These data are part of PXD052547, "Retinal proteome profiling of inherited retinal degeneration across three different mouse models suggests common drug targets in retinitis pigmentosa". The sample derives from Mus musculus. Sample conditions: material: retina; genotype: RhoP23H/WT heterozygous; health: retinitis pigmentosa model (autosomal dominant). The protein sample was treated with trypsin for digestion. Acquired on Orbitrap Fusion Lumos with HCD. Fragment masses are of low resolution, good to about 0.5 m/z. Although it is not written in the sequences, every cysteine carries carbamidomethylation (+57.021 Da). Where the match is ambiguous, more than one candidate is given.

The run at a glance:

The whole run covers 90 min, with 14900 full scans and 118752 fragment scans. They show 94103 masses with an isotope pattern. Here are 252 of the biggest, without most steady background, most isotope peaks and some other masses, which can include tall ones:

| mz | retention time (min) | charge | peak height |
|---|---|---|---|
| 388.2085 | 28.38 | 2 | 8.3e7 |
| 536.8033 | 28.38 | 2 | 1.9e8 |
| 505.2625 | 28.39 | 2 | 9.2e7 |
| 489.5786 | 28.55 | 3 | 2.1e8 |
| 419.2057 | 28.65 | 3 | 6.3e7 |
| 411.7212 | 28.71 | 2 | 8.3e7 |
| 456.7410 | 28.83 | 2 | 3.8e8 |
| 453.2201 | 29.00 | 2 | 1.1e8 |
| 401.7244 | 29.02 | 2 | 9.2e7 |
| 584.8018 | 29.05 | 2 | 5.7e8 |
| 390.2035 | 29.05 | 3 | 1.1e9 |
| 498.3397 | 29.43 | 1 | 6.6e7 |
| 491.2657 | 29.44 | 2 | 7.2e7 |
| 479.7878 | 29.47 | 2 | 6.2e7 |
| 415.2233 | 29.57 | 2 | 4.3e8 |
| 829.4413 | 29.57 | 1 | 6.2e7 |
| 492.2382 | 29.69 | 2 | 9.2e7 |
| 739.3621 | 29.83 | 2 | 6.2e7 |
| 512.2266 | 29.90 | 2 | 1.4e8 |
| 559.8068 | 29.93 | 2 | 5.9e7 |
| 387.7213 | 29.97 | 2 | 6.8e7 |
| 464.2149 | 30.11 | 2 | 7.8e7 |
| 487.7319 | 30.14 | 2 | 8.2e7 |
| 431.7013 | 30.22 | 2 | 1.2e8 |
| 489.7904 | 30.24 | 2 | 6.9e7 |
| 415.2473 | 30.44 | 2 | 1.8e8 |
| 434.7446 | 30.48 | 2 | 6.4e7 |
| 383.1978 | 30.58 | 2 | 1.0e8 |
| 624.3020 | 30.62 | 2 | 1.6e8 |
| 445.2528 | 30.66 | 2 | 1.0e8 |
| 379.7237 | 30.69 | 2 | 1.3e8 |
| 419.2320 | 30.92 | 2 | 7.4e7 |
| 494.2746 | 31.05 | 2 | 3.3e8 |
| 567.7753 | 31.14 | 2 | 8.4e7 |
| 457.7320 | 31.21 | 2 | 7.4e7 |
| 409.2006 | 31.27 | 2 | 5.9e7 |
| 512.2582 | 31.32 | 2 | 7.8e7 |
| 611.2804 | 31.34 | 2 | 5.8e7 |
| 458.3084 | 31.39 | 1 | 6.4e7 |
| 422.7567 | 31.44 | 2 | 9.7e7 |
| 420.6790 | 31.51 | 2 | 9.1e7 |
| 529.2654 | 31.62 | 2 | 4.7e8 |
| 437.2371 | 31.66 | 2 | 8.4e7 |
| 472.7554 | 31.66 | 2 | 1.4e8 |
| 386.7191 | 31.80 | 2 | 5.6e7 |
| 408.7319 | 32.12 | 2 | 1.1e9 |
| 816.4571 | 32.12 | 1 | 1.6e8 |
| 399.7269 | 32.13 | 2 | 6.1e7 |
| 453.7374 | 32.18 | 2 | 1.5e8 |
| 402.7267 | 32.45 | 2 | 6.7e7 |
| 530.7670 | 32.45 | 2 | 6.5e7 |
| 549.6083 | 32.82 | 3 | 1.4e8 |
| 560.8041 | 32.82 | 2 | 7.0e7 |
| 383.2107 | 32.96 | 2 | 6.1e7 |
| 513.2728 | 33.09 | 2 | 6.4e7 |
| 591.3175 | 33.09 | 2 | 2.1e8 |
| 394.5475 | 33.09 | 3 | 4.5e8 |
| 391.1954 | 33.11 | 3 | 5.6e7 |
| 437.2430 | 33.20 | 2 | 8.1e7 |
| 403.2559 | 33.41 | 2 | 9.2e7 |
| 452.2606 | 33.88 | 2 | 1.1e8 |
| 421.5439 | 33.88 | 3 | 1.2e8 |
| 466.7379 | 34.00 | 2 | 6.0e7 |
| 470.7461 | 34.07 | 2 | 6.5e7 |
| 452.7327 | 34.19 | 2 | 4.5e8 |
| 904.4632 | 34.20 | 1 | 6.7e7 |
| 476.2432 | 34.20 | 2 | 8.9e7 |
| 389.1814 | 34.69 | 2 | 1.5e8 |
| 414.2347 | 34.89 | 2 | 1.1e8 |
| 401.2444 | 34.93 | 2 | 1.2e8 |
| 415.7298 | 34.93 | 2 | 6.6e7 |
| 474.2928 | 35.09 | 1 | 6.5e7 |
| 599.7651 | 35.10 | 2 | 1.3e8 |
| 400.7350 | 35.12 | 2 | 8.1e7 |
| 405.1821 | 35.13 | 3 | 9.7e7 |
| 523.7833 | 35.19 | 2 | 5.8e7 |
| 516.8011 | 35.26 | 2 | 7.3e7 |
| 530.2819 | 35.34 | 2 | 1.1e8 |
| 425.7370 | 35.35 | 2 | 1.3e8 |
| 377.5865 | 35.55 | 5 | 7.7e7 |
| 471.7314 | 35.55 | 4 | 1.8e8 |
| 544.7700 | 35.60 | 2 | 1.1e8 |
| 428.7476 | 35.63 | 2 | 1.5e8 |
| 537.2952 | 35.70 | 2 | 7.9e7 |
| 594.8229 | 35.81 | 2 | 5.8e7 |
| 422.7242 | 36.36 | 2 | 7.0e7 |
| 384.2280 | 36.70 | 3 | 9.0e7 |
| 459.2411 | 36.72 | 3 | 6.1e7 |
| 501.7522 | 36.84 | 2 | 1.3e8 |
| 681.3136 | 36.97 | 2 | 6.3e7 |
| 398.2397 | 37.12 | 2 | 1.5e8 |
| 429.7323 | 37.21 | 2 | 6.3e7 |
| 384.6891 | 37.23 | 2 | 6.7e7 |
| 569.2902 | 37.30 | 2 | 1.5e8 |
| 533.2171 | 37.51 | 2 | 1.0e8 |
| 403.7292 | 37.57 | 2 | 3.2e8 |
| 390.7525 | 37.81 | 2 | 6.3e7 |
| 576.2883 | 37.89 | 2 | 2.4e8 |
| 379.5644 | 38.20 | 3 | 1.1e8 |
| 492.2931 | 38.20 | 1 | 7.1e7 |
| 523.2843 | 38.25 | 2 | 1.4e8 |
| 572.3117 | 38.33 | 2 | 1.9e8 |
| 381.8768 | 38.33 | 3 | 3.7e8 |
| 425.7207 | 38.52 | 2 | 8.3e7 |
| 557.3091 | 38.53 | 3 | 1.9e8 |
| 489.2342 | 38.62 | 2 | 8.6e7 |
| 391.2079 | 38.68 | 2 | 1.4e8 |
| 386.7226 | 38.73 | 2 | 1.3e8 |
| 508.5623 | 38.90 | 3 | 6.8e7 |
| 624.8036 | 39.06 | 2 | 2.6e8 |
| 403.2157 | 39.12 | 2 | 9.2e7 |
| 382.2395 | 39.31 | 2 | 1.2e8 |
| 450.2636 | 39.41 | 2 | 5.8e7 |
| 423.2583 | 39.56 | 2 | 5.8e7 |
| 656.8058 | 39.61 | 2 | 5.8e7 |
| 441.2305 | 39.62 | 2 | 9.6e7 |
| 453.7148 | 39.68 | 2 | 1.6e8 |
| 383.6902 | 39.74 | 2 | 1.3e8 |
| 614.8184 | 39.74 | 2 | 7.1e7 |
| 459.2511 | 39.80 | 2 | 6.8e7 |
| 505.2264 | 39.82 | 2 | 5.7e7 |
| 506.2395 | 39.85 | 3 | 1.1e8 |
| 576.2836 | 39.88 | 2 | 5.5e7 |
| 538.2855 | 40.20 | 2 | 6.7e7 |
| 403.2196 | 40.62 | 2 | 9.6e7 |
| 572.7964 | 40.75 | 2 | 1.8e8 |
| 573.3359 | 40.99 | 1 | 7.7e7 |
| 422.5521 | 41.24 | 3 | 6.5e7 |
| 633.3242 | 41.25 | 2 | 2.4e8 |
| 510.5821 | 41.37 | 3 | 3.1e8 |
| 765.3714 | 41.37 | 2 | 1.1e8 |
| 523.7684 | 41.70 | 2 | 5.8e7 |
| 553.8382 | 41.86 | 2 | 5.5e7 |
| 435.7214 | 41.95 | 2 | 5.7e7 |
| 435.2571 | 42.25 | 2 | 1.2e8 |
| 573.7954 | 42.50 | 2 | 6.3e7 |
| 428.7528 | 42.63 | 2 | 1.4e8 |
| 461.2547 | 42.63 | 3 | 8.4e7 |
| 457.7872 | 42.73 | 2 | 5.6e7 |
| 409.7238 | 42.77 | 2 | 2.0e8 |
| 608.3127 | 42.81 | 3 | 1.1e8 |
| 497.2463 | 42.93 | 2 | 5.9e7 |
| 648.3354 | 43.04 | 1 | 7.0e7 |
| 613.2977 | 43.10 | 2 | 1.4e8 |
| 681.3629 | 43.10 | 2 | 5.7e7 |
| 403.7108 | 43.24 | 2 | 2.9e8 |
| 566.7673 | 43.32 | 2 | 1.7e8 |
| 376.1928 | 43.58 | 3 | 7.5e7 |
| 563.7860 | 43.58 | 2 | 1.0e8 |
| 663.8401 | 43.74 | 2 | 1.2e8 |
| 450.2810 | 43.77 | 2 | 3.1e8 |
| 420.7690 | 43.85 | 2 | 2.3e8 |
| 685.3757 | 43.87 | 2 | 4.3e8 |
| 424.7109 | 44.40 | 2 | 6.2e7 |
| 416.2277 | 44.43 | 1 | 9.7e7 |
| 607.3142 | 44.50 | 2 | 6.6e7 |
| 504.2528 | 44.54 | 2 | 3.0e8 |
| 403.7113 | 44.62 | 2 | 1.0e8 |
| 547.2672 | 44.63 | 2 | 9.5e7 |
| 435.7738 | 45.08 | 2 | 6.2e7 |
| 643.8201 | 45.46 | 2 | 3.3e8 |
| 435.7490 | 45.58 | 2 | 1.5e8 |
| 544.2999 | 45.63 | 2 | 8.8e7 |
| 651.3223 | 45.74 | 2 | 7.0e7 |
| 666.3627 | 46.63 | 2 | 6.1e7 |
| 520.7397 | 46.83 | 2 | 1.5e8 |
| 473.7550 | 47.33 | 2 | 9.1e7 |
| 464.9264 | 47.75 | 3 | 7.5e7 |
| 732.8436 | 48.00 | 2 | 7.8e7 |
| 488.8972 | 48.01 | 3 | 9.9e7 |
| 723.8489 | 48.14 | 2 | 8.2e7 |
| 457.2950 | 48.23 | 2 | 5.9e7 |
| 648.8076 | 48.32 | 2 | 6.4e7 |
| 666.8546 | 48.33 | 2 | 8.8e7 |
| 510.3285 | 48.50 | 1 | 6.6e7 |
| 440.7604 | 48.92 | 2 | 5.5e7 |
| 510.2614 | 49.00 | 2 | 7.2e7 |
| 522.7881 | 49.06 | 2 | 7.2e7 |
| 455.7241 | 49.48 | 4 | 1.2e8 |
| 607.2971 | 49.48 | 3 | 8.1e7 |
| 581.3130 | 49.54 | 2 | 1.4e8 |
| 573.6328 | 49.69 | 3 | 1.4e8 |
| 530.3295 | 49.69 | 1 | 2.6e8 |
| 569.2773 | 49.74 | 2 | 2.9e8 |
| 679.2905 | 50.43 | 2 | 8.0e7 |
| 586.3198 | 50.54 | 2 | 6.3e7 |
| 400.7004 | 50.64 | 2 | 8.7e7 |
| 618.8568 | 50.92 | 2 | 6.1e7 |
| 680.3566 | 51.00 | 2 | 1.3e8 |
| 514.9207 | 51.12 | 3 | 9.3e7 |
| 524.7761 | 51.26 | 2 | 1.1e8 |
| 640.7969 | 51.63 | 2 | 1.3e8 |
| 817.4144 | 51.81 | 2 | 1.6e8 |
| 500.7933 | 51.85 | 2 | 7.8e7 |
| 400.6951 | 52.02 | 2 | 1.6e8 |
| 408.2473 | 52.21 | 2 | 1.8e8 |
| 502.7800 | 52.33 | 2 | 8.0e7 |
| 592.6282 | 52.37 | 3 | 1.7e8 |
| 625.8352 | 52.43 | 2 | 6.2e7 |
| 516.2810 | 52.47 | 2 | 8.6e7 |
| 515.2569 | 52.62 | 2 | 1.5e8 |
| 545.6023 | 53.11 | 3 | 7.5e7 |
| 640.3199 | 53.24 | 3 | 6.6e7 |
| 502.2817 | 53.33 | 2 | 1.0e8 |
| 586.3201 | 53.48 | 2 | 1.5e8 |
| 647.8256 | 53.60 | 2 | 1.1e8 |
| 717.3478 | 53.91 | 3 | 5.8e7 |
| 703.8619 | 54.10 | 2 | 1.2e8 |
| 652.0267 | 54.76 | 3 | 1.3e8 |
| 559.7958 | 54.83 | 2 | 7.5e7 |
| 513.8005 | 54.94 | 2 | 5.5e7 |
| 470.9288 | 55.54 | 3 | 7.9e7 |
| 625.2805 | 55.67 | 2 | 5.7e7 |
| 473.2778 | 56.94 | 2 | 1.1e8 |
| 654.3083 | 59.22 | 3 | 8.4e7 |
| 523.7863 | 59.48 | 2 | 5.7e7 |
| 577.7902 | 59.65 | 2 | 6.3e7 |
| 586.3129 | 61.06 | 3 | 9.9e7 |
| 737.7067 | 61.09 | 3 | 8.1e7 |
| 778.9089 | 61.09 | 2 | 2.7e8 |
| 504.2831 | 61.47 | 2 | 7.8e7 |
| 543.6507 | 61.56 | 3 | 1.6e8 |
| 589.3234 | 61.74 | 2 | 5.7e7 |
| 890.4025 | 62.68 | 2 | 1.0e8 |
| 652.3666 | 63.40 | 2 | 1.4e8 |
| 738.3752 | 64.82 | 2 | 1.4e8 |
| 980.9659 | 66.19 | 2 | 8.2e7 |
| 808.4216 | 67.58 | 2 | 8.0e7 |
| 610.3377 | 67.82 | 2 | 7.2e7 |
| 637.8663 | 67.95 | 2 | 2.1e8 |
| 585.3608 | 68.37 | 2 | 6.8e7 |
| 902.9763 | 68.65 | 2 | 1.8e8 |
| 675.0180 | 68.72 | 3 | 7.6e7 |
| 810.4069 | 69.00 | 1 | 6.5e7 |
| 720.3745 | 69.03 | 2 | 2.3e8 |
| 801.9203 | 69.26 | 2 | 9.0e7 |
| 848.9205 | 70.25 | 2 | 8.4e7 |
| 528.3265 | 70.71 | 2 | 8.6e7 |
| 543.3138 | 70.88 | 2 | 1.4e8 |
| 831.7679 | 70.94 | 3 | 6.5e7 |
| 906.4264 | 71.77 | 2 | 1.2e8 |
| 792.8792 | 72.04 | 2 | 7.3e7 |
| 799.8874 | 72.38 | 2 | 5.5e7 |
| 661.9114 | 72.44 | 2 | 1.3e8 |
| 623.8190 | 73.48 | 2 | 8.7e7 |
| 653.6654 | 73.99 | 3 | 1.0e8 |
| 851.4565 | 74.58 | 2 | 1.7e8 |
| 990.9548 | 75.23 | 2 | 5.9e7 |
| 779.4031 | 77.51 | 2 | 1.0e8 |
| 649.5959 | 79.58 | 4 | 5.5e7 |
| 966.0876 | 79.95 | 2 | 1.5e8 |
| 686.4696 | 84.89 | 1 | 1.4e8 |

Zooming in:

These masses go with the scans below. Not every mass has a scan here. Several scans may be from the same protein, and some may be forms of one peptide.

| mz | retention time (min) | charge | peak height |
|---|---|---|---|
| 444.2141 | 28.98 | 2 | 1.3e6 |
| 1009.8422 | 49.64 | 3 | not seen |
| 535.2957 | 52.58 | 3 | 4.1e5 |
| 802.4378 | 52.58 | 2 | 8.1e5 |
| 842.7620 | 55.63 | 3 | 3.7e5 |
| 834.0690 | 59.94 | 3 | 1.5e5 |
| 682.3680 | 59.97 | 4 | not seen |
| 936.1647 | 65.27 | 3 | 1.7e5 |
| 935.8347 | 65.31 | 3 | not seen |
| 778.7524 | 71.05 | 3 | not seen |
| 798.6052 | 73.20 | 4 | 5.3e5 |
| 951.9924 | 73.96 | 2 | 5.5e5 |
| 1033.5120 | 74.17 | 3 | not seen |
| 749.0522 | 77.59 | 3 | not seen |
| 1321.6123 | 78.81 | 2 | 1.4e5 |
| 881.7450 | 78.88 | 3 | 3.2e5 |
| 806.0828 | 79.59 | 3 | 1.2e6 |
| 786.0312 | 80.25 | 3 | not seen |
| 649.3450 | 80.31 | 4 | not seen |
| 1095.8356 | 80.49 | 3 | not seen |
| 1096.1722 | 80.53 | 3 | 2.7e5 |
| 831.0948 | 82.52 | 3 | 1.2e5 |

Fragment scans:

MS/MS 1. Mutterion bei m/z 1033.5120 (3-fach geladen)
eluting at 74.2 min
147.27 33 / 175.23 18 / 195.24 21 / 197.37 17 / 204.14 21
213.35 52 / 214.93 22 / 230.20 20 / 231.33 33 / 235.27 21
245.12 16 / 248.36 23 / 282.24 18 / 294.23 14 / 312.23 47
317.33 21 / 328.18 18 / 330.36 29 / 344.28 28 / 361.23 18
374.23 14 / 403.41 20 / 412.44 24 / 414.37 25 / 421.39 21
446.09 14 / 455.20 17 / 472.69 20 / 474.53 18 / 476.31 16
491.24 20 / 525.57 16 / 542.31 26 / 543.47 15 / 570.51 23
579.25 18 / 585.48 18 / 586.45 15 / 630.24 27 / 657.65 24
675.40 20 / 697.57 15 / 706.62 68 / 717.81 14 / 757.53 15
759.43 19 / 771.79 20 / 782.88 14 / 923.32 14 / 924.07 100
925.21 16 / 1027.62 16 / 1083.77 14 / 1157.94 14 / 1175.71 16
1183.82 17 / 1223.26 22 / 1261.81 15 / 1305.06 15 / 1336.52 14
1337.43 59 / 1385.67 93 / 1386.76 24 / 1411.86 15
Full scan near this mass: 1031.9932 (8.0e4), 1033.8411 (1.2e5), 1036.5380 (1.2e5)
Call: ETVPPMEDSDTALLSTPHLTSSAIEDLTK, 90%
From: Interphotoreceptor matrix proteoglycan 2 (Impg2, Q80XH2)
Matched peaks: 924.07 -> y26^3+, 1385.67 -> y26^2+, 706.62 -> y13^2+, 312.23 -> b3-H2O, 147.27 -> y1, 231.33 -> b2, 330.36 -> b3, 248.36 -> y2, 476.31 -> y4, 1027.62 -> precursor-H2O^3+, 1411.86 -> y13

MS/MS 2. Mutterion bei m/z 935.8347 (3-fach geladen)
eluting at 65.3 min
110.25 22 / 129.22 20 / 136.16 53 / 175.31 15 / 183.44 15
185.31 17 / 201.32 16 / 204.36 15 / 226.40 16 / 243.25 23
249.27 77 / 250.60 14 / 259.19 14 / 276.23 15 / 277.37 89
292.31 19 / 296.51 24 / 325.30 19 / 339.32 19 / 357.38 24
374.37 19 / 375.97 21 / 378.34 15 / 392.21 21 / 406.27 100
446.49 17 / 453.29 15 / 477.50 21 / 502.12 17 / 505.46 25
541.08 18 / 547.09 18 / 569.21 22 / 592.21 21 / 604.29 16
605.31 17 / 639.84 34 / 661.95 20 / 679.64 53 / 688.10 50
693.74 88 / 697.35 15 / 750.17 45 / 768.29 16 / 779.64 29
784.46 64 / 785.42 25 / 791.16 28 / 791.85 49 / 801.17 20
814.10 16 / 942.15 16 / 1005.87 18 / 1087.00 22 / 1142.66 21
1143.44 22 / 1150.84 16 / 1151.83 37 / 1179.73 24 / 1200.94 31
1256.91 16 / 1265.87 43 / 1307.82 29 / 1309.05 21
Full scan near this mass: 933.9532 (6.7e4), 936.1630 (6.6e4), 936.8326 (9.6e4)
Call: YLEVQYKPQVHIQMTYPLQGLTR, 99%
From: Cell adhesion molecule 1 (Cadm1, Q8R5M8)
Matched peaks: 406.27 -> b3, 277.37 -> b2, 693.74 -> b11^2+, 249.27 -> a2, 784.46 -> y7, 136.16 -> immonium Y, 750.17 -> b12^2+, 1200.94 -> y20^2+, 1307.82 -> y11, 779.64 -> y13^2+, 785.42 -> y7 isotope, 505.46 -> b4, 1179.73 -> y10, 110.25 -> immonium H, 1005.87 -> y17^2+, 446.49 -> y4, 814.10 -> b13^2+, 175.31 -> y1, 276.23 -> y2, 378.34 -> a3, 259.19 -> b2-H2O or y2-NH3

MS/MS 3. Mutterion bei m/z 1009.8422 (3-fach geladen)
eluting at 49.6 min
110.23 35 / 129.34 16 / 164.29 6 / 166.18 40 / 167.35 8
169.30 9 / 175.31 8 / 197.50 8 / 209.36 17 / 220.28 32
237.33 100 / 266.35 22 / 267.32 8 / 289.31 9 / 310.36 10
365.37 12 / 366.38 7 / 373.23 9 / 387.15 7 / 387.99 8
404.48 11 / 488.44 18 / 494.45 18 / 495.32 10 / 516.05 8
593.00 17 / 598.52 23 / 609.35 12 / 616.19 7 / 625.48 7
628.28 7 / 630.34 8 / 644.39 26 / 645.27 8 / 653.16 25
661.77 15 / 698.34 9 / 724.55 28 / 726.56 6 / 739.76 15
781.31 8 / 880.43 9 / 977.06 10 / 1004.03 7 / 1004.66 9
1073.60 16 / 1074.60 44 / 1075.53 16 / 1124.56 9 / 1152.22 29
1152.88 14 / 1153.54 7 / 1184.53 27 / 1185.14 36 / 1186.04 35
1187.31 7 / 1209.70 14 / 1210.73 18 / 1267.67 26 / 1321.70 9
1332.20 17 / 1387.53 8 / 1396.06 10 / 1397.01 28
Call: VHKEDDGVPVICQ[Deamidated]VEHPAVTGNLQTQR, 65%; or VHKEDDGVPVICQVEHPAVTGN[Deamidated]LQTQR, 15%; or VHKEDDGVPVICQVEHPAVTGNLQTQR picked at isotope +1, 10%
From: Cell adhesion molecule 1 (Cadm1, Q8R5M8)
Matched peaks, taking the likeliest candidate: 237.33 -> b2, 1074.60 -> y19^2+, 110.23 -> immonium H, 724.55 -> b6, 1267.67 -> y23^2+, 494.45 -> b4, 593.00 -> y11^2+, 209.36 -> a2, 1332.20 -> y24^2+, 661.77 -> y12^2+, 1152.88 -> y21^2+, 365.37 -> b3, 609.35 -> b5, 404.48 -> y3, 1124.56 -> y20^2+, 880.43 -> b8, 1321.70 -> y12, 175.31 -> y1, 781.31 -> b7 or b14-NH3^2+, 1387.53 -> y25-H2O^2+, 1004.03 -> precursor-H2O^3+

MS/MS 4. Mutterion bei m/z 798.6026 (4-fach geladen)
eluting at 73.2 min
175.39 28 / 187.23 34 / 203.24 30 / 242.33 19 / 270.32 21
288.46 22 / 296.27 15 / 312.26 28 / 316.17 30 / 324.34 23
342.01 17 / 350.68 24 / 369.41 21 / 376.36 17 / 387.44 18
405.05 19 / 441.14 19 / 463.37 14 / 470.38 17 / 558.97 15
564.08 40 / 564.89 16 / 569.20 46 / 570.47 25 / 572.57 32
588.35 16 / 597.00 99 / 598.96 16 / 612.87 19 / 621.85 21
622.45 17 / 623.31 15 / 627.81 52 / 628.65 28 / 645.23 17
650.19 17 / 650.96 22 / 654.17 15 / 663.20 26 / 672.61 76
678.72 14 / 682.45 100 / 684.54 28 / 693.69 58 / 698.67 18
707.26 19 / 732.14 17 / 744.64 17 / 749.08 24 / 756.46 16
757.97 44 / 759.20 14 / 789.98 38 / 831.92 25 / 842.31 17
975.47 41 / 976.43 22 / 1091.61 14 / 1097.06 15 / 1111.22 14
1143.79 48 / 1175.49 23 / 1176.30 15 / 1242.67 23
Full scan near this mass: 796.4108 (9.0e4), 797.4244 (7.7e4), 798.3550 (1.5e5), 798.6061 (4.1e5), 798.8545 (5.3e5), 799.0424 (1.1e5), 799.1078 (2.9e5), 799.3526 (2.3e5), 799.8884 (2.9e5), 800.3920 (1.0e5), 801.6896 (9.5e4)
Call: HWMNLCEDGVTSVFEMGAHFSQ[Deamidated]SVEHR, 95%
From: Interphotoreceptor matrix proteoglycan 2 (Impg2, Q80XH2)
Matched peaks: 682.45 -> b5, 672.61 -> b11^2+, 1143.79 -> b9, 569.20 -> b4, 975.47 -> y17^2+, 572.57 -> b9^2+, 312.26 -> y2, 175.39 -> y1, 324.34 -> b2, 1175.49 -> b20^2+ or y21^2+, 1242.67 -> b10, 650.96 -> y17^3+, 621.85 -> b10^2+, 342.01 -> b5^2+, 842.31 -> b6, 588.35 -> y15^3+, 756.46 -> y6, 296.27 -> a2, 1111.22 -> y20^2+

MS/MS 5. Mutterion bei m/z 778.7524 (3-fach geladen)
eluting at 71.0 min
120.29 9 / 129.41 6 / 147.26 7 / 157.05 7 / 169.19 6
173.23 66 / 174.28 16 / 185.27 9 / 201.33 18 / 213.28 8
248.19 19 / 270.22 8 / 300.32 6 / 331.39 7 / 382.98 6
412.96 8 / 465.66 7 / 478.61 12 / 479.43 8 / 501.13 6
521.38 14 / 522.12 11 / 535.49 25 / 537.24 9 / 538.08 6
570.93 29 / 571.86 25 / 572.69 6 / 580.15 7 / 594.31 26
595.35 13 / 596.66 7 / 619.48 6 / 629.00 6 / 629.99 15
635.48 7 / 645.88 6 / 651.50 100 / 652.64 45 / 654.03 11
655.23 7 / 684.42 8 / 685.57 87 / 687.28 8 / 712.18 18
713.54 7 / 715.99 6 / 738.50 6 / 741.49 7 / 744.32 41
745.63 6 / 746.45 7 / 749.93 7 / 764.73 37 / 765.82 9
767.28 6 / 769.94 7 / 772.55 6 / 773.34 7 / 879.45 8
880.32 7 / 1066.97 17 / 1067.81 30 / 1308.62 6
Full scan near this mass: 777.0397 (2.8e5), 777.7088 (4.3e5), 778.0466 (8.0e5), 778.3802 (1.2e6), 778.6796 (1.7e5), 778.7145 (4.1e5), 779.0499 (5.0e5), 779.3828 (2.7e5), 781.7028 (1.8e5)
Call: IGQGASGTVFTATDVALGQEVAIK picked at isotope +1, 40%
From: Serine/threonine-protein kinase PAK 2 (Pak2, Q8CIN4), if the peptide is right
Matched peaks: 744.32 -> y7, 654.03 -> b14^2+, 120.29 -> immonium F, 537.24 -> b12-H2O^2+ or b12-NH3^2+, 687.28 -> y6, 147.26 -> y1, 331.39 -> y3, 772.55 -> precursor-H2O^3+

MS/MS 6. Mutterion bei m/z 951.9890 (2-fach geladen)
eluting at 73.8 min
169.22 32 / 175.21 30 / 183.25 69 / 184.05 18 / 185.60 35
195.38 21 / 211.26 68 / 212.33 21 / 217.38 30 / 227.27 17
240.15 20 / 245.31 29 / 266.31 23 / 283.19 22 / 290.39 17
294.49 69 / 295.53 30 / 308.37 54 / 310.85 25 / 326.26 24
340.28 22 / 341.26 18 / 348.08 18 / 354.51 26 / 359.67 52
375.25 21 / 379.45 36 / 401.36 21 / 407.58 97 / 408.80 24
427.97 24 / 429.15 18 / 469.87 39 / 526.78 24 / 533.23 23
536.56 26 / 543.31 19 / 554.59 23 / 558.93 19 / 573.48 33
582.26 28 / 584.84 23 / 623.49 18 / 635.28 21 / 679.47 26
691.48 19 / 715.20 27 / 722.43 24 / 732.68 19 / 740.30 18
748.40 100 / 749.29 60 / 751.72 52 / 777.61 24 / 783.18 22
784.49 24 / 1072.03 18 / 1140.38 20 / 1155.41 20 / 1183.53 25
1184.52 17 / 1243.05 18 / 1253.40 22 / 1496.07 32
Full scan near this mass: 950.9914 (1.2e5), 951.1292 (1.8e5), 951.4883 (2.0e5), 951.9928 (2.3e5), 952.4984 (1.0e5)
Call: LPPVPFAQTFGTNLEDR picked at isotope +1, 75%; or LPPVPFAQTFGTN[Deamidated]LEDR, 5%
Either deamidation, or the instrument picked a heavier isotope.
From: Microtubule-associated protein 2 (Map2, P20357), if the peptide is right
Matched peaks, taking the likeliest candidate: 748.40 -> y13^2+, 407.58 -> b4, 183.25 -> a2, 211.26 -> b2, 308.37 -> b3, 379.45 -> a4, 1496.07 -> y13, 175.21 -> y1, 722.43 -> b7, 401.36 -> y3-H2O, 623.49 -> a6, 290.39 -> y2 or b3-H2O

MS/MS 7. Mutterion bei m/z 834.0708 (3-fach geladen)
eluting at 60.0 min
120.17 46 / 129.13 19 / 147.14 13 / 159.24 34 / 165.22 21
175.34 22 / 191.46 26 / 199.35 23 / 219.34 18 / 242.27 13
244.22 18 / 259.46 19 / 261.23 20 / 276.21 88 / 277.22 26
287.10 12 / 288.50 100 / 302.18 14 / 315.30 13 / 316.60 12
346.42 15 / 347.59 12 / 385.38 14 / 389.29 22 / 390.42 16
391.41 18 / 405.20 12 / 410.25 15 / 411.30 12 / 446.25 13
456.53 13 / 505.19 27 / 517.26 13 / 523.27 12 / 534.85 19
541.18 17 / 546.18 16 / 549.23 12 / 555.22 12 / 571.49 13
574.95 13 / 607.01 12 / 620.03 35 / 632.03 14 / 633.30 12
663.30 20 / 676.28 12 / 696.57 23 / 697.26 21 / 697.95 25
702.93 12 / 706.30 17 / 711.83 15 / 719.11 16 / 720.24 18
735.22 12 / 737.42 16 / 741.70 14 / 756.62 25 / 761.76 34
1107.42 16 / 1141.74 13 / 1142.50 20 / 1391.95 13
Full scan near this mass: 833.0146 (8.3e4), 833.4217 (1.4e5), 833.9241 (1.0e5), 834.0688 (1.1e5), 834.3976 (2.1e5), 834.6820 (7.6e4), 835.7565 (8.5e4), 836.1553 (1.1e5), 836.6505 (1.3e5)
Call: AFWDVHRPVPGCVNTTEMDIR, 99%
From: Regulator of G-protein signaling 6 (Rgs6, Q9Z2H2)
Matched peaks: 288.50 -> y2, 120.17 -> immonium F, 620.03 -> y10^2+, 159.24 -> immonium W, 761.76 -> b13^2+ or y19^3+, 756.62 -> b6, 175.34 -> y1, 697.26 -> y12^2+, 663.30 -> y5, 219.34 -> b2, 1107.42 -> b19^2+, 385.38 -> y3-H2O, 632.03 -> b11^2+, 1141.74 -> y19^2+, 405.20 -> b3, 555.22 -> b9^2+

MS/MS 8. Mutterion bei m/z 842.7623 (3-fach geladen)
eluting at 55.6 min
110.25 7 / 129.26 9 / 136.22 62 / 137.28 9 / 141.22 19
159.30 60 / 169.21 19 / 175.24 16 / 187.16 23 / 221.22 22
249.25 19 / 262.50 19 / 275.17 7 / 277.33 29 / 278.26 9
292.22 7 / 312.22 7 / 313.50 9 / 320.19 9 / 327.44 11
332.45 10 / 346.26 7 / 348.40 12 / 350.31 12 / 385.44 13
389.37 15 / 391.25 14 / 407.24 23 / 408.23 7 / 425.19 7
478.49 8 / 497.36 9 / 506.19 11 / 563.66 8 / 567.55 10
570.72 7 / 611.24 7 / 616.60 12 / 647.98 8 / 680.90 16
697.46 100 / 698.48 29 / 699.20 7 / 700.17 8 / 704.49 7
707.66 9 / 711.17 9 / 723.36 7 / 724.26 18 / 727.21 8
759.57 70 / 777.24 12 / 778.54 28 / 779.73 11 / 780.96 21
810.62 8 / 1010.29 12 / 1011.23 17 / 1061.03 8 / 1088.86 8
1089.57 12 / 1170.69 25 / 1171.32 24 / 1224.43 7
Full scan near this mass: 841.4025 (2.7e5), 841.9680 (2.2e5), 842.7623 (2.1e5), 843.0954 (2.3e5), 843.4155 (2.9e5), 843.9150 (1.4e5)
Call: SVYGVTDETQSQSPVHIPSQPIR picked at isotope +1, 75%
From: Regulator of G-protein signaling 6 (Rgs6, Q9Z2H2), if the peptide is right
Matched peaks: 697.46 -> y6, 136.22 -> immonium Y, 159.30 -> a2, 698.48 -> y6 isotope, 778.54 -> y14-H2O^2+, 407.24 -> b4, 187.16 -> b2, 780.96 -> b15-H2O^2+, 169.21 -> b2-H2O, 175.24 -> y1, 385.44 -> y3, 350.31 -> b3, 506.19 -> b5, 810.62 -> y7, 1088.86 -> y20^2+, 110.25 -> immonium H, 704.49 -> b7-H2O, 723.36 -> y13^2+, 408.23 -> b4 isotope

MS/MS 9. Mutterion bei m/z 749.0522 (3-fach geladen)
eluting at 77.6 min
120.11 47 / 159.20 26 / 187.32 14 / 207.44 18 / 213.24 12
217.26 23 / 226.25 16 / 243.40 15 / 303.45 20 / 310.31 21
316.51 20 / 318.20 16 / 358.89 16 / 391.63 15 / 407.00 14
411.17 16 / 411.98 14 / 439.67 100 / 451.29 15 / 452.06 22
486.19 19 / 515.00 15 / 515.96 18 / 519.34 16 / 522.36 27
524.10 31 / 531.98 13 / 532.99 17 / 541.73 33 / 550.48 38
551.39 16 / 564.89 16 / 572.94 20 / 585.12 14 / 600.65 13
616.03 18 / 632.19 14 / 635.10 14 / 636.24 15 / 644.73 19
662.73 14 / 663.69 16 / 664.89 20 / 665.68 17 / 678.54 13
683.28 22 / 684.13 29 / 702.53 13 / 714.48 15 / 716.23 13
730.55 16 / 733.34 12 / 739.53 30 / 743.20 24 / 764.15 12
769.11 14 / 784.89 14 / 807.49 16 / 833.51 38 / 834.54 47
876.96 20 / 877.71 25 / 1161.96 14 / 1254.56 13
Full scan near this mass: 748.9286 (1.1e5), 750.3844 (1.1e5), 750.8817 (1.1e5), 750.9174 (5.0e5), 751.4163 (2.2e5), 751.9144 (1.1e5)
Call: EIWGVEPSDLQ[Deamidated]IPPPNLPKD, 20%; or EIWGVEPSDLQIPPPN[Deamidated]LPKD, 10%; or EIWGVEPSDLQIPPPNLPKD picked at isotope +1, 5%
From: Glycogen phosphorylase, brain form (Pygb, Q8CI94), if the peptide is right
Matched peaks, taking the likeliest candidate: 439.67 -> y8^2+, 159.20 -> immonium W, 743.20 -> precursor-H2O^3+, 683.28 -> y6, 486.19 -> b4, 411.17 -> b3-H2O, 714.48 -> b6, 585.12 -> b5, 733.34 -> b13^2+

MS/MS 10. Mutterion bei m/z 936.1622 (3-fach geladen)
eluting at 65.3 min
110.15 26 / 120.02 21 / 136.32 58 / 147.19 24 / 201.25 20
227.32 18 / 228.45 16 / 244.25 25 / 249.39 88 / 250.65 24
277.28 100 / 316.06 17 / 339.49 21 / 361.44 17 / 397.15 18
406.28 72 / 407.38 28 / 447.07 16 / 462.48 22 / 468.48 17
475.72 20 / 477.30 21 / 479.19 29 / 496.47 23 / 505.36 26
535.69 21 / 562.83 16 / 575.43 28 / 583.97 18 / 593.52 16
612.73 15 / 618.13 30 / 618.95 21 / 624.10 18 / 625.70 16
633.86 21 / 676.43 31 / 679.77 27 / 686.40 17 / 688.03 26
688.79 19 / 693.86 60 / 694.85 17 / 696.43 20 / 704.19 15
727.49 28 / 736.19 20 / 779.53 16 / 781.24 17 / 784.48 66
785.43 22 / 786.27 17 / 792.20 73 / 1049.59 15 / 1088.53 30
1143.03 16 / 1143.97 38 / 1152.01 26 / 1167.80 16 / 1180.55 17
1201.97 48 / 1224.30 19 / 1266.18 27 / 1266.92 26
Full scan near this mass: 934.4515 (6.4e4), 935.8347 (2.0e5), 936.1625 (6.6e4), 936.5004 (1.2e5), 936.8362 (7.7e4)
Against scan 2, the neutral mass is about 0.98 Da heavier. The peaks in common include scan 2's b2, b3, b4 and b11^2+.
Call: YLEVQYKPQVHIQMTYPLQ[Deamidated]GLTR, 80%; or YLEVQ[Deamidated]YKPQVHIQMTYPLQGLTR, 5%
Positional isomers that this scan does not fully resolve.
From: Cell adhesion molecule 1 (Cadm1, Q8R5M8)
Matched peaks, taking the likeliest candidate: 277.28 -> b2, 406.28 -> b3, 693.86 -> b11^2+, 136.32 -> immonium Y, 575.43 -> y5, 1152.01 -> y19^2+, 505.36 -> b4, 110.15 -> immonium H, 477.30 -> a4, 1180.55 -> y10, 1049.59 -> y9

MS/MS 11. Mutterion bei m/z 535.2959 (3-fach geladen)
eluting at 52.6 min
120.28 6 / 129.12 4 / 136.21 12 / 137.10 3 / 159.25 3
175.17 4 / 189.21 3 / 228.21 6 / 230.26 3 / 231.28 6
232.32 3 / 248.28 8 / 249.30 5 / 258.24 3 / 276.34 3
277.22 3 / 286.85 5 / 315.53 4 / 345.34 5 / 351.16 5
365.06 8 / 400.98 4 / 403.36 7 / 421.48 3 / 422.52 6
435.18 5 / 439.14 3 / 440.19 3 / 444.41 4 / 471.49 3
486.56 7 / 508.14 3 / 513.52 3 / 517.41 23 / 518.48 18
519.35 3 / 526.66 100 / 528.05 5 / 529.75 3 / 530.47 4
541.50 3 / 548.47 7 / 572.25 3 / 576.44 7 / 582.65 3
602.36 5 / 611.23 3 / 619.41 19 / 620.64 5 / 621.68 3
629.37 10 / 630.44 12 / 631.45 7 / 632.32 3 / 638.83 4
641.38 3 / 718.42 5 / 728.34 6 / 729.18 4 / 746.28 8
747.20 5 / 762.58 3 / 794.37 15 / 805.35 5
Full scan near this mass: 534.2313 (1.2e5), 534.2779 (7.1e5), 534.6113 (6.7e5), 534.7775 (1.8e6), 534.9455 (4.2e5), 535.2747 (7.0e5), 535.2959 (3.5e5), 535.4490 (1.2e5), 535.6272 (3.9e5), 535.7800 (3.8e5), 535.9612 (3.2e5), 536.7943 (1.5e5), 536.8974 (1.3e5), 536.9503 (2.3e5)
Call: TSGVVQGVASVAEK[Carbamyl]TK, 90%
From: Beta-synuclein (Sncb, Q91ZZ3)
Matched peaks: 619.41 -> y5, 630.44 -> y12^2+, 629.37 -> b7, 248.28 -> y2, 548.47 -> y4, 718.42 -> y6, 189.21 -> b2

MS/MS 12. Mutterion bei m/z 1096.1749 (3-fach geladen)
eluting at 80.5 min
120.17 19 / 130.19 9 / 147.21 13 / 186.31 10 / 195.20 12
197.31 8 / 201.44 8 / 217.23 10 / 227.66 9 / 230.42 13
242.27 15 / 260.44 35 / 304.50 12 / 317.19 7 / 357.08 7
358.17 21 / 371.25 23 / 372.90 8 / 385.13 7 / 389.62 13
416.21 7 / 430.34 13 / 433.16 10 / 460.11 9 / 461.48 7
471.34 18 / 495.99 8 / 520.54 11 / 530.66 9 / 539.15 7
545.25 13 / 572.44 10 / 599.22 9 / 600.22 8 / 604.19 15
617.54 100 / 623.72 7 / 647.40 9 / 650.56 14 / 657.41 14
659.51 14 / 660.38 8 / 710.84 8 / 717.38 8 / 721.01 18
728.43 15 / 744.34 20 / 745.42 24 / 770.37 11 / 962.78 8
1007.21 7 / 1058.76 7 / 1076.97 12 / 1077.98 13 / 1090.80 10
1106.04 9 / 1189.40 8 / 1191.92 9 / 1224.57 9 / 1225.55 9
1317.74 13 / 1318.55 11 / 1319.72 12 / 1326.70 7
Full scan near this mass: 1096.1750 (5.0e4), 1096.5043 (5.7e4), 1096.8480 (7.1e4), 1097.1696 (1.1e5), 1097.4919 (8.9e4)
Call: HGFETGDFVSFSEVQGMIQLNGCQPMEIK picked at isotope +1, 85%
From: Ubiquitin-like modifier-activating enzyme 1 (Uba1, Q02053)
Matched peaks: 617.54 -> y5, 260.44 -> y2, 745.42 -> y6, 371.25 -> y3-H2O, 744.34 -> b7, 120.17 -> immonium F, 721.01 -> b13^2+, 471.34 -> b4, 242.27 -> y2-H2O, 728.43 -> y6-NH3, 659.51 -> y11^2+, 147.21 -> y1, 1317.74 -> y11, 195.20 -> b2, 520.54 -> y4, 770.37 -> b14^2+, 1318.55 -> y11 isotope, 572.44 -> b5, 130.19 -> y1-NH3, 1224.57 -> b11, 1189.40 -> y21-H2O^2+ or y10, 372.90 -> b7^2+, 495.99 -> b9^2+, 1058.76 -> y9-H2O

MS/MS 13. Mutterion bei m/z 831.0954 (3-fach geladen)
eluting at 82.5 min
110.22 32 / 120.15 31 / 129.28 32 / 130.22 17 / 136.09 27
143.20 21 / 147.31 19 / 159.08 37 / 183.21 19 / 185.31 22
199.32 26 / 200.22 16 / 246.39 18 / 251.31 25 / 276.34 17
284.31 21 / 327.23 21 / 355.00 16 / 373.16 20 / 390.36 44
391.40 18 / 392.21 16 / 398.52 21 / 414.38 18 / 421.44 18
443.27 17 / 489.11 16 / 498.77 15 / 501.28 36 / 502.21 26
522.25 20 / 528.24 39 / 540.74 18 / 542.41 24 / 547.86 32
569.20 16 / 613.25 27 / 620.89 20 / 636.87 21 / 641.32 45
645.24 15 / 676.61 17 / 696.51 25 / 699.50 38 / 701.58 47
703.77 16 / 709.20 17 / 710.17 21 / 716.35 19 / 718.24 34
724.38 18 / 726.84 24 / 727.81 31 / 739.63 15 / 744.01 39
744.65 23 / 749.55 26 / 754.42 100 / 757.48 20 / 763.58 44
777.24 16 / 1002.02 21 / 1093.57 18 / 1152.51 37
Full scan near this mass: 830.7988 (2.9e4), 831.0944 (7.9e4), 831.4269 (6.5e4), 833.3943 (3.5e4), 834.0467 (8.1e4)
Call: NFEHLIPDAPELIHDFLVNEK picked at isotope +1, 40%
From: Coatomer subunit beta (Copb1, Q9JIF7), if the peptide is right
Matched peaks: 754.42 -> b6, 641.32 -> b5, 390.36 -> y3, 744.01 -> y19^3+, 528.24 -> b4, 501.28 -> y8^2+, 110.22 -> immonium H, 727.81 -> y12^2+, 120.15 -> immonium F, 749.55 -> y6, 373.16 -> b3-H2O or y3-NH3

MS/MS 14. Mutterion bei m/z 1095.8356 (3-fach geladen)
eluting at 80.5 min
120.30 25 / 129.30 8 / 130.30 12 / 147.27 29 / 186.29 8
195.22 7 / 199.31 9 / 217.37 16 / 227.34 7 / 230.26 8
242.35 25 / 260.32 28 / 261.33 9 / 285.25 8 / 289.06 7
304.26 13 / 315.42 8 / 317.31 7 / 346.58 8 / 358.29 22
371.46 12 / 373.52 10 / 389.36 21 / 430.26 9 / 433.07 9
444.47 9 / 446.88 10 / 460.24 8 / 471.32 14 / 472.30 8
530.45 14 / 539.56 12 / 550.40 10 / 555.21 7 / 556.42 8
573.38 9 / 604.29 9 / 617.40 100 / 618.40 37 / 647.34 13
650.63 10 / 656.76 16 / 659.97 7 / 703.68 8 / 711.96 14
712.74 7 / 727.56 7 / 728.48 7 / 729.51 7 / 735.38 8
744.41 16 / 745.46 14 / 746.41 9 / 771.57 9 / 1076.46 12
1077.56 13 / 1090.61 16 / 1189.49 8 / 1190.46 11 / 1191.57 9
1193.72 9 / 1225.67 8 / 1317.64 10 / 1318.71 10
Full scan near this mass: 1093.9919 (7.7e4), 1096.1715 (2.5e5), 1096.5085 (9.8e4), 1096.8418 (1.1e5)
Call: HGFETGDFVSFSEVQGMIQLNGCQPMEIK, 99%
From: Ubiquitin-like modifier-activating enzyme 1 (Uba1, Q02053)
Matched peaks: 617.40 -> y5, 618.40 -> y5 isotope, 147.27 -> y1, 260.32 -> y2, 120.30 -> immonium F, 242.35 -> y2-H2O, 389.36 -> y3, 744.41 -> b7, 471.32 -> b4, 745.46 -> y6, 1077.56 -> b10, 539.56 -> b10^2+, 1076.46 -> y9, 1317.64 -> y11, 373.52 -> y6^2+, 1318.71 -> y11 isotope, 315.42 -> b6^2+, 728.48 -> y6-NH3, 727.56 -> y6-H2O, 195.22 -> b2

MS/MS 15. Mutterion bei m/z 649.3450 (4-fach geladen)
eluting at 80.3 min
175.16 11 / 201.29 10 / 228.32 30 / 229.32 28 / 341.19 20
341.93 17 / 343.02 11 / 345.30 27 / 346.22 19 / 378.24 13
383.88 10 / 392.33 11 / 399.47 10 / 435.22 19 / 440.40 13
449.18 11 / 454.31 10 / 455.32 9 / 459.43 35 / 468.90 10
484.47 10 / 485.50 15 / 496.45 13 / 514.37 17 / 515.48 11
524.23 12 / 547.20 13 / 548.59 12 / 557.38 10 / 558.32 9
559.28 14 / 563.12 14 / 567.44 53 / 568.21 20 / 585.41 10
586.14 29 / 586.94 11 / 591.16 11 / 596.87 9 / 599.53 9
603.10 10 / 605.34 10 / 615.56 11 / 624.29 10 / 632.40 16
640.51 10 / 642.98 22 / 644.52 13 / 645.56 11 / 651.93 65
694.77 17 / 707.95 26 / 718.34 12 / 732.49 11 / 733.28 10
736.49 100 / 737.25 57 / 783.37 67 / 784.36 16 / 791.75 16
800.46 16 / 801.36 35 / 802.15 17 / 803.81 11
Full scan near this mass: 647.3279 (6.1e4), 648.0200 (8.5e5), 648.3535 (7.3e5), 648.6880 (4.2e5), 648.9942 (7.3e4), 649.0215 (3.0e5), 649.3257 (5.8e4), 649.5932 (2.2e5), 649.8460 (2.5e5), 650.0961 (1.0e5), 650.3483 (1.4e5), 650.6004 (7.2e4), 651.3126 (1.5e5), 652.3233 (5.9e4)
Call: LLLFQPALM[Oxidation]VFWASQVRQNCR picked at isotope +1, 35%
From: Guanylyl cyclase C (Gucy2c, Q3UWA6), if the peptide is right
Matched peaks: 783.37 -> b7, 784.36 -> b7 isotope, 449.18 -> y3, 175.16 -> y1

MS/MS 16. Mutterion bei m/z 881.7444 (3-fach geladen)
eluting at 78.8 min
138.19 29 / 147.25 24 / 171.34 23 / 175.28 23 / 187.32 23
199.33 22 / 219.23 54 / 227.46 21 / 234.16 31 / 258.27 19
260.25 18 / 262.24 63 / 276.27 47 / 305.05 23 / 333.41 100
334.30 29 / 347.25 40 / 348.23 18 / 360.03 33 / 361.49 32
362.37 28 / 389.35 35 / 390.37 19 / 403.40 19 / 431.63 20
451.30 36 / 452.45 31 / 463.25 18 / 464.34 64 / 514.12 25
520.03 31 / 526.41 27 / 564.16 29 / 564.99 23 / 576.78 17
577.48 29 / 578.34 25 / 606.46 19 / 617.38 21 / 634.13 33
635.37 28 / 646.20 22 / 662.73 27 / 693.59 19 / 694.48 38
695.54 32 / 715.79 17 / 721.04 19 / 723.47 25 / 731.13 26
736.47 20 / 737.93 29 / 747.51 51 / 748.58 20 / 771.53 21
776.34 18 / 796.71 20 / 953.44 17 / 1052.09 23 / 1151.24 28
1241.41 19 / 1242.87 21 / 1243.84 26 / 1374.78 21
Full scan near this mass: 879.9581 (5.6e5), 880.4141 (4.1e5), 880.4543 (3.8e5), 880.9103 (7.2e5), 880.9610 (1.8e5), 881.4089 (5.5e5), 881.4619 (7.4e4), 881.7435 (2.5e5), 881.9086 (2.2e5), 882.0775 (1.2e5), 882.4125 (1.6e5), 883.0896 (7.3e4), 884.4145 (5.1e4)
Call: NFAMIGLGCGEGGEVVVTDMDTIEK picked at isotope +1, 40%
From: Ubiquitin-like modifier-activating enzyme 1 (Uba1, Q02053), if the peptide is right
Matched peaks: 333.41 -> b3, 464.34 -> b4, 262.24 -> b2, 276.27 -> y2, 389.35 -> y3, 234.16 -> a2, 737.93 -> b15-H2O^2+ or y14-H2O^2+, 577.48 -> b5, 526.41 -> y9^2+, 147.25 -> y1, 617.38 -> b6-NH3, 736.47 -> y6, 796.71 -> b16^2+, 258.27 -> y2-H2O, 606.46 -> a6

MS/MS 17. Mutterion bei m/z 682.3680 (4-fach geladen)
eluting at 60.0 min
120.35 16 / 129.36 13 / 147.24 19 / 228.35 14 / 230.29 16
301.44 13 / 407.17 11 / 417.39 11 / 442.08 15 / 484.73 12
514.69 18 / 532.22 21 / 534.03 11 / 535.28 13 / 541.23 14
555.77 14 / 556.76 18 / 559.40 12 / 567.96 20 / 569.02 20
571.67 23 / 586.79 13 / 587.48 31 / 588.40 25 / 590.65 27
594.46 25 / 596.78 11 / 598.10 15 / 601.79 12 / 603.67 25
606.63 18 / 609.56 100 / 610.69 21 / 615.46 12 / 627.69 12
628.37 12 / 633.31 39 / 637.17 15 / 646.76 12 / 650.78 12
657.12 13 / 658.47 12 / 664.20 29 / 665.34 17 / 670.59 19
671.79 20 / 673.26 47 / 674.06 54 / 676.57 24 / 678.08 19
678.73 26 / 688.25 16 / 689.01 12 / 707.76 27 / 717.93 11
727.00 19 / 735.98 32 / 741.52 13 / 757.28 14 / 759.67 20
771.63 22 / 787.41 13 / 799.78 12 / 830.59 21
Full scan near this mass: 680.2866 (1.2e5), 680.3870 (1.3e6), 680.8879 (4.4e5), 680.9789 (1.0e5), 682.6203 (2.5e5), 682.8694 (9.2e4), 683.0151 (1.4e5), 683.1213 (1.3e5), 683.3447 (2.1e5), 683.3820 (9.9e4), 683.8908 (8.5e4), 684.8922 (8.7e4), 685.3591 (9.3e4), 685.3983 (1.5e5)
Call: TKEQASHLGGAVFSGAGNIAAATGLVK[Carbamyl]K, 80%; or TKEQASHLGGAVFSGAGNIAAATGLVKK[Carbamyl], 10%
Positional isomers that this scan does not fully resolve.
From: Beta-synuclein (Sncb, Q91ZZ3)
Matched peaks, taking the likeliest candidate: 609.56 -> b19^3+, 633.31 -> b20^3+, 735.98 -> b15^2+, 587.48 -> y5, 664.20 -> b13^2+, 707.76 -> b14^2+, 590.65 -> b12^2+, 771.63 -> b16^2+, 830.59 -> y8, 759.67 -> y7, 678.08 -> precursor-H2O^4+, 147.24 -> y1, 230.29 -> b2, 628.37 -> b6-NH3, 417.39 -> y3

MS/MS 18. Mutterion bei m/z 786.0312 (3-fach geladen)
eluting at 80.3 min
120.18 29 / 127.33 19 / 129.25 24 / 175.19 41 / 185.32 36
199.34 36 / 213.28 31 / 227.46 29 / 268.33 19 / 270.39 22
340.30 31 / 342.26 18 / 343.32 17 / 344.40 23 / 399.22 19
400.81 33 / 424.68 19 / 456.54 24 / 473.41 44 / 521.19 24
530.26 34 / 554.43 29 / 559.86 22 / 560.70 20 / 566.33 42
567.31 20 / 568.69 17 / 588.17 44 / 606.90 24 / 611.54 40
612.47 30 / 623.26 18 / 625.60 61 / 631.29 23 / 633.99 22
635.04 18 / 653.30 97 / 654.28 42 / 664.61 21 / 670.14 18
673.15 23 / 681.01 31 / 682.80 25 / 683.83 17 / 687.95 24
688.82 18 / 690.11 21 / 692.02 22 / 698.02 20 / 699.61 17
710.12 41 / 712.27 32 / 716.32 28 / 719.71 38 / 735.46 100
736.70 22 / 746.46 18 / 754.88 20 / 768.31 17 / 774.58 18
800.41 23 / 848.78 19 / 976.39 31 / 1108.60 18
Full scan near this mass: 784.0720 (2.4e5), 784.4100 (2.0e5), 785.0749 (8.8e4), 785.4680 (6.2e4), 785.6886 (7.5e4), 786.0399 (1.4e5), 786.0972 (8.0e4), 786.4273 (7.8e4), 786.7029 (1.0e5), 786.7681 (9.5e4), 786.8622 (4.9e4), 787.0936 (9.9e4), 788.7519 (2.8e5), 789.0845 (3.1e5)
Call: VLGPYTFSICDTSN[Deamidated]FSDYIR, 85%
From: Ubiquitin-like modifier-activating enzyme 1 (Uba1, Q02053)
Matched peaks: 653.30 -> y5, 654.28 -> y5 isotope, 566.33 -> y4, 175.19 -> y1, 185.32 -> a2, 530.26 -> b5, 400.81 -> y6^2+, 712.27 -> b13-H2O^2+, 213.28 -> b2, 120.18 -> immonium F, 631.29 -> b6, 800.41 -> y6, 270.39 -> b3 or y2-H2O, 690.11 -> y11^2+, 567.31 -> y4 isotope, 746.46 -> y12^2+

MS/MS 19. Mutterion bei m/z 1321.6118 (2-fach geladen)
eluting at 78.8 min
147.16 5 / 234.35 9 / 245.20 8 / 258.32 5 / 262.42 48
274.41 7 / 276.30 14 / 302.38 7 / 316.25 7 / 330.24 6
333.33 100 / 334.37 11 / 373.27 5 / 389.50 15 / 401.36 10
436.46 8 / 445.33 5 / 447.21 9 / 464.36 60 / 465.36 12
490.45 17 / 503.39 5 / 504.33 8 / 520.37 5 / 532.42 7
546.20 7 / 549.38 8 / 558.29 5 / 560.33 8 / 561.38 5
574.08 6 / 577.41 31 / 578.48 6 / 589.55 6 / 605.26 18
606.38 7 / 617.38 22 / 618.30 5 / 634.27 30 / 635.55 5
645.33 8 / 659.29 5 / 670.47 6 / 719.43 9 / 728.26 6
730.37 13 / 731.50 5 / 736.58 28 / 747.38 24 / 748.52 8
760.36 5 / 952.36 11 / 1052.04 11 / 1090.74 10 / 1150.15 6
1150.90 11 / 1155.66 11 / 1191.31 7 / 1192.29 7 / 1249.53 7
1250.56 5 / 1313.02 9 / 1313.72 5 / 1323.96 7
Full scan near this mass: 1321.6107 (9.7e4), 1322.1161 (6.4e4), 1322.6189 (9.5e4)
Call: NFAMIGLGCGEGGEVVVTDMDTIEK, 99%
From: Ubiquitin-like modifier-activating enzyme 1 (Uba1, Q02053)
Matched peaks: 333.33 -> b3, 464.36 -> b4, 262.42 -> b2, 577.41 -> b5, 634.27 -> b6, 736.58 -> y6, 617.38 -> b6-NH3, 605.26 -> y5, 490.45 -> y4, 389.50 -> y3, 276.30 -> y2, 730.37 -> b7-NH3, 465.36 -> b4 isotope, 1150.90 -> y10 or b11, 952.36 -> y8, 1155.66 -> y22^2+, 234.35 -> a2, 1313.02 -> precursor-H2O^2+, 447.21 -> b4-NH3, 719.43 -> y6-NH3 or a7, 549.38 -> a5, 560.33 -> b5-NH3, 245.20 -> b2-NH3, 436.46 -> a4, 316.25 -> b3-NH3, 1191.31 -> y23^2+, 578.48 -> b5 isotope, 731.50 -> b7-NH3 isotope, 258.32 -> y2-H2O, 147.16 -> y1, 618.30 -> b6-NH3 isotope

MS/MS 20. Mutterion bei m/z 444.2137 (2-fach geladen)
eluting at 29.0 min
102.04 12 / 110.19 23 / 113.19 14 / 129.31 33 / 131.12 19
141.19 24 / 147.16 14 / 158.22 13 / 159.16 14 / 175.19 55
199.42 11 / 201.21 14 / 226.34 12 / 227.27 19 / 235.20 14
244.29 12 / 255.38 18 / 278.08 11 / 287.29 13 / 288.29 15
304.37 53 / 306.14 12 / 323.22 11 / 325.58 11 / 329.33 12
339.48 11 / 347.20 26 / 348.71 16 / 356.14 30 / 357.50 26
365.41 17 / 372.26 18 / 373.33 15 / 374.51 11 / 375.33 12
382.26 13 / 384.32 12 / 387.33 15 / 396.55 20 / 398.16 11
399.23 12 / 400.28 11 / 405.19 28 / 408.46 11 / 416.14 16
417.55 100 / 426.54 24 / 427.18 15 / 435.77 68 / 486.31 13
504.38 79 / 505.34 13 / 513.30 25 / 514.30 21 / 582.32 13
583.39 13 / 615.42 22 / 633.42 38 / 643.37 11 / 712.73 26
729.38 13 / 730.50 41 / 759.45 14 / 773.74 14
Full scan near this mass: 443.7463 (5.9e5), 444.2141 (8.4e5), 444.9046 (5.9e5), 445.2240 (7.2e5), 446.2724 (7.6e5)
Call: QDRDEPK, 65%; or GTSHEMPK picked at isotope +1, 5%
Another sequence also explains some of the peaks.
From: Solute carrier family 4 (anion exchanger), member 1, adaptor protein (Slc4a1ap, E9PX68), if the peptide is right
Matched peaks, taking the likeliest candidate: 372.26 -> a3, 147.16 -> y1, 759.45 -> y6, 382.26 -> b3-H2O, 244.29 -> y2 or b2

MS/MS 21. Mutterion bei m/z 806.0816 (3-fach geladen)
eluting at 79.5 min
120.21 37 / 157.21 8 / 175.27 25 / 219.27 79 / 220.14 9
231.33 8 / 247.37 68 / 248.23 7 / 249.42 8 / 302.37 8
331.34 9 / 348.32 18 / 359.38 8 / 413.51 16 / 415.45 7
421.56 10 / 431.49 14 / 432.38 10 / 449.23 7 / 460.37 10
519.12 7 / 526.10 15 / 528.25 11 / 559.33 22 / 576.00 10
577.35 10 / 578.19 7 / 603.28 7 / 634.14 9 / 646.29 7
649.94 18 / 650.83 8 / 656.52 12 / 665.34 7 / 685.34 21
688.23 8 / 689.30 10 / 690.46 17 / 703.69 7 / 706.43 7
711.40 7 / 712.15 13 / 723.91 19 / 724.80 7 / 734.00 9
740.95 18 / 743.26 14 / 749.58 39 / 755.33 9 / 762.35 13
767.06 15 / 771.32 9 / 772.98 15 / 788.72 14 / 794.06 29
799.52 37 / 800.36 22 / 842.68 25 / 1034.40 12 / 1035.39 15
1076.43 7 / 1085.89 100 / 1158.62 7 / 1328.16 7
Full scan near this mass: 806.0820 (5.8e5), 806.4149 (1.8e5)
Call: VFTTQELVQAFTHAPAALEADR picked at isotope +1, 80%; or VFTTQELVQ[Deamidated]AFTHAPAALEADR, 5%
From: Activator of 90 kDa heat shock protein ATPase homolog 1 (Ahsa1, Q8BK64)
Matched peaks, taking the likeliest candidate: 219.27 -> a2, 247.37 -> b2, 749.58 -> y14^2+, 120.21 -> immonium F, 842.68 -> y8, 175.27 -> y1, 559.33 -> b5-H2O or b10^2+, 685.34 -> y13^2+, 723.91 -> y20^3+, 348.32 -> b3, 649.94 -> y12^2+, 690.46 -> y19^3+, 772.98 -> y21^3+, 526.10 -> y10^2+, 431.49 -> b4-H2O, 743.26 -> b13-H2O^2+, 656.52 -> y6-H2O or y18^3+, 577.35 -> b5, 157.21 -> y1-H2O, 302.37 -> y5^2+, 706.43 -> b6, 449.23 -> b4, 1076.43 -> y20-H2O^2+, 1158.62 -> y21^2+, 603.28 -> y5

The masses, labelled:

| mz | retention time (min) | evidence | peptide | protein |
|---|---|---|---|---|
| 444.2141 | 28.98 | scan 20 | QDRDEPK (uncertain) | Slc4a1ap, if the peptide is right |
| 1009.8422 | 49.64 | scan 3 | VHKEDDGVPVICQ[Deamidated]VEHPAVTGNLQTQR (modification uncertain) | Cadm1 |
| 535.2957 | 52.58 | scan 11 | TSGVVQGVASVAEK[Carbamyl]TK | Sncb |
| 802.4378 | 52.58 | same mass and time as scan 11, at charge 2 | TSGVVQGVASVAEK[Carbamyl]TK | Sncb |
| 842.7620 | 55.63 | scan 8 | SVYGVTDETQSQSPVHIPSQPIR picked at isotope +1 (uncertain) | Rgs6, if the peptide is right |
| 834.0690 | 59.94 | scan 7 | AFWDVHRPVPGCVNTTEMDIR | Rgs6 |
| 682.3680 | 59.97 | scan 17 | TKEQASHLGGAVFSGAGNIAAATGLVK[Carbamyl]K (site uncertain) | Sncb |
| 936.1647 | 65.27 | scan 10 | YLEVQYKPQVHIQMTYPLQ[Deamidated]GLTR (site uncertain) | Cadm1 |
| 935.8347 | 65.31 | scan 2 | YLEVQYKPQVHIQMTYPLQGLTR | Cadm1 |
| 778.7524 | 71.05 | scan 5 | IGQGASGTVFTATDVALGQEVAIK picked at isotope +1 (only a guess) | Pak2, if the peptide is right |
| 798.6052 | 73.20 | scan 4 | HWMNLCEDGVTSVFEMGAHFSQ[Deamidated]SVEHR | Impg2 |
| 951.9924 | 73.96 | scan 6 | LPPVPFAQTFGTNLEDR picked at isotope +1 (uncertain) | Map2, if the peptide is right |
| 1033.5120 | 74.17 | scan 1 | ETVPPMEDSDTALLSTPHLTSSAIEDLTK | Impg2 |
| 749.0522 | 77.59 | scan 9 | EIWGVEPSDLQ[Deamidated]IPPPNLPKD (only a guess) | Pygb, if the peptide is right |
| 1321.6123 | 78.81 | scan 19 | NFAMIGLGCGEGGEVVVTDMDTIEK | Uba1 |
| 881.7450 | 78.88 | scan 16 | NFAMIGLGCGEGGEVVVTDMDTIEK picked at isotope +1 (only a guess) | Uba1, if the peptide is right |
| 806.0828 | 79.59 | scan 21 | VFTTQELVQAFTHAPAALEADR picked at isotope +1 (modification uncertain) | Ahsa1 |
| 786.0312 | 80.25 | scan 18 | VLGPYTFSICDTSN[Deamidated]FSDYIR | Uba1 |
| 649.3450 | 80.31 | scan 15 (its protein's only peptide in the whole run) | LLLFQPALM[Oxidation]VFWASQVRQNCR picked at isotope +1 (only a guess) | Gucy2c, if the peptide is right (rests on one peptide) |
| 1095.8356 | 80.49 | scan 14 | HGFETGDFVSFSEVQGMIQLNGCQPMEIK | Uba1 |
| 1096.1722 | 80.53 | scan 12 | HGFETGDFVSFSEVQGMIQLNGCQPMEIK picked at isotope +1 | Uba1 |
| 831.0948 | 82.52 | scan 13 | NFEHLIPDAPELIHDFLVNEK picked at isotope +1 (only a guess) | Copb1, if the peptide is right |

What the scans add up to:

- Scans 1 and 4: 2 peptides of Interphotoreceptor matrix proteoglycan 2 (Impg2, Q80XH2). These scans cover residues 129-155 and 540-568 of its 1243 residues.
- Scans 2, 3 and 10: 2 peptides of Cell adhesion molecule 1 (Cadm1, Q8R5M8). These scans cover residues 212-261 of its 456 residues.
- Scans 11 and 17: 2 peptides of Beta-synuclein (Sncb, Q91ZZ3). These scans cover residues 44-85 of its 133 residues.
- Scans 12, 14, 18 and 19: 3 peptides of Ubiquitin-like modifier-activating enzyme 1 (Uba1, Q02053). These scans cover residues 240-288 and 486-510 of its 1058 residues. Scan 16 may belong here too.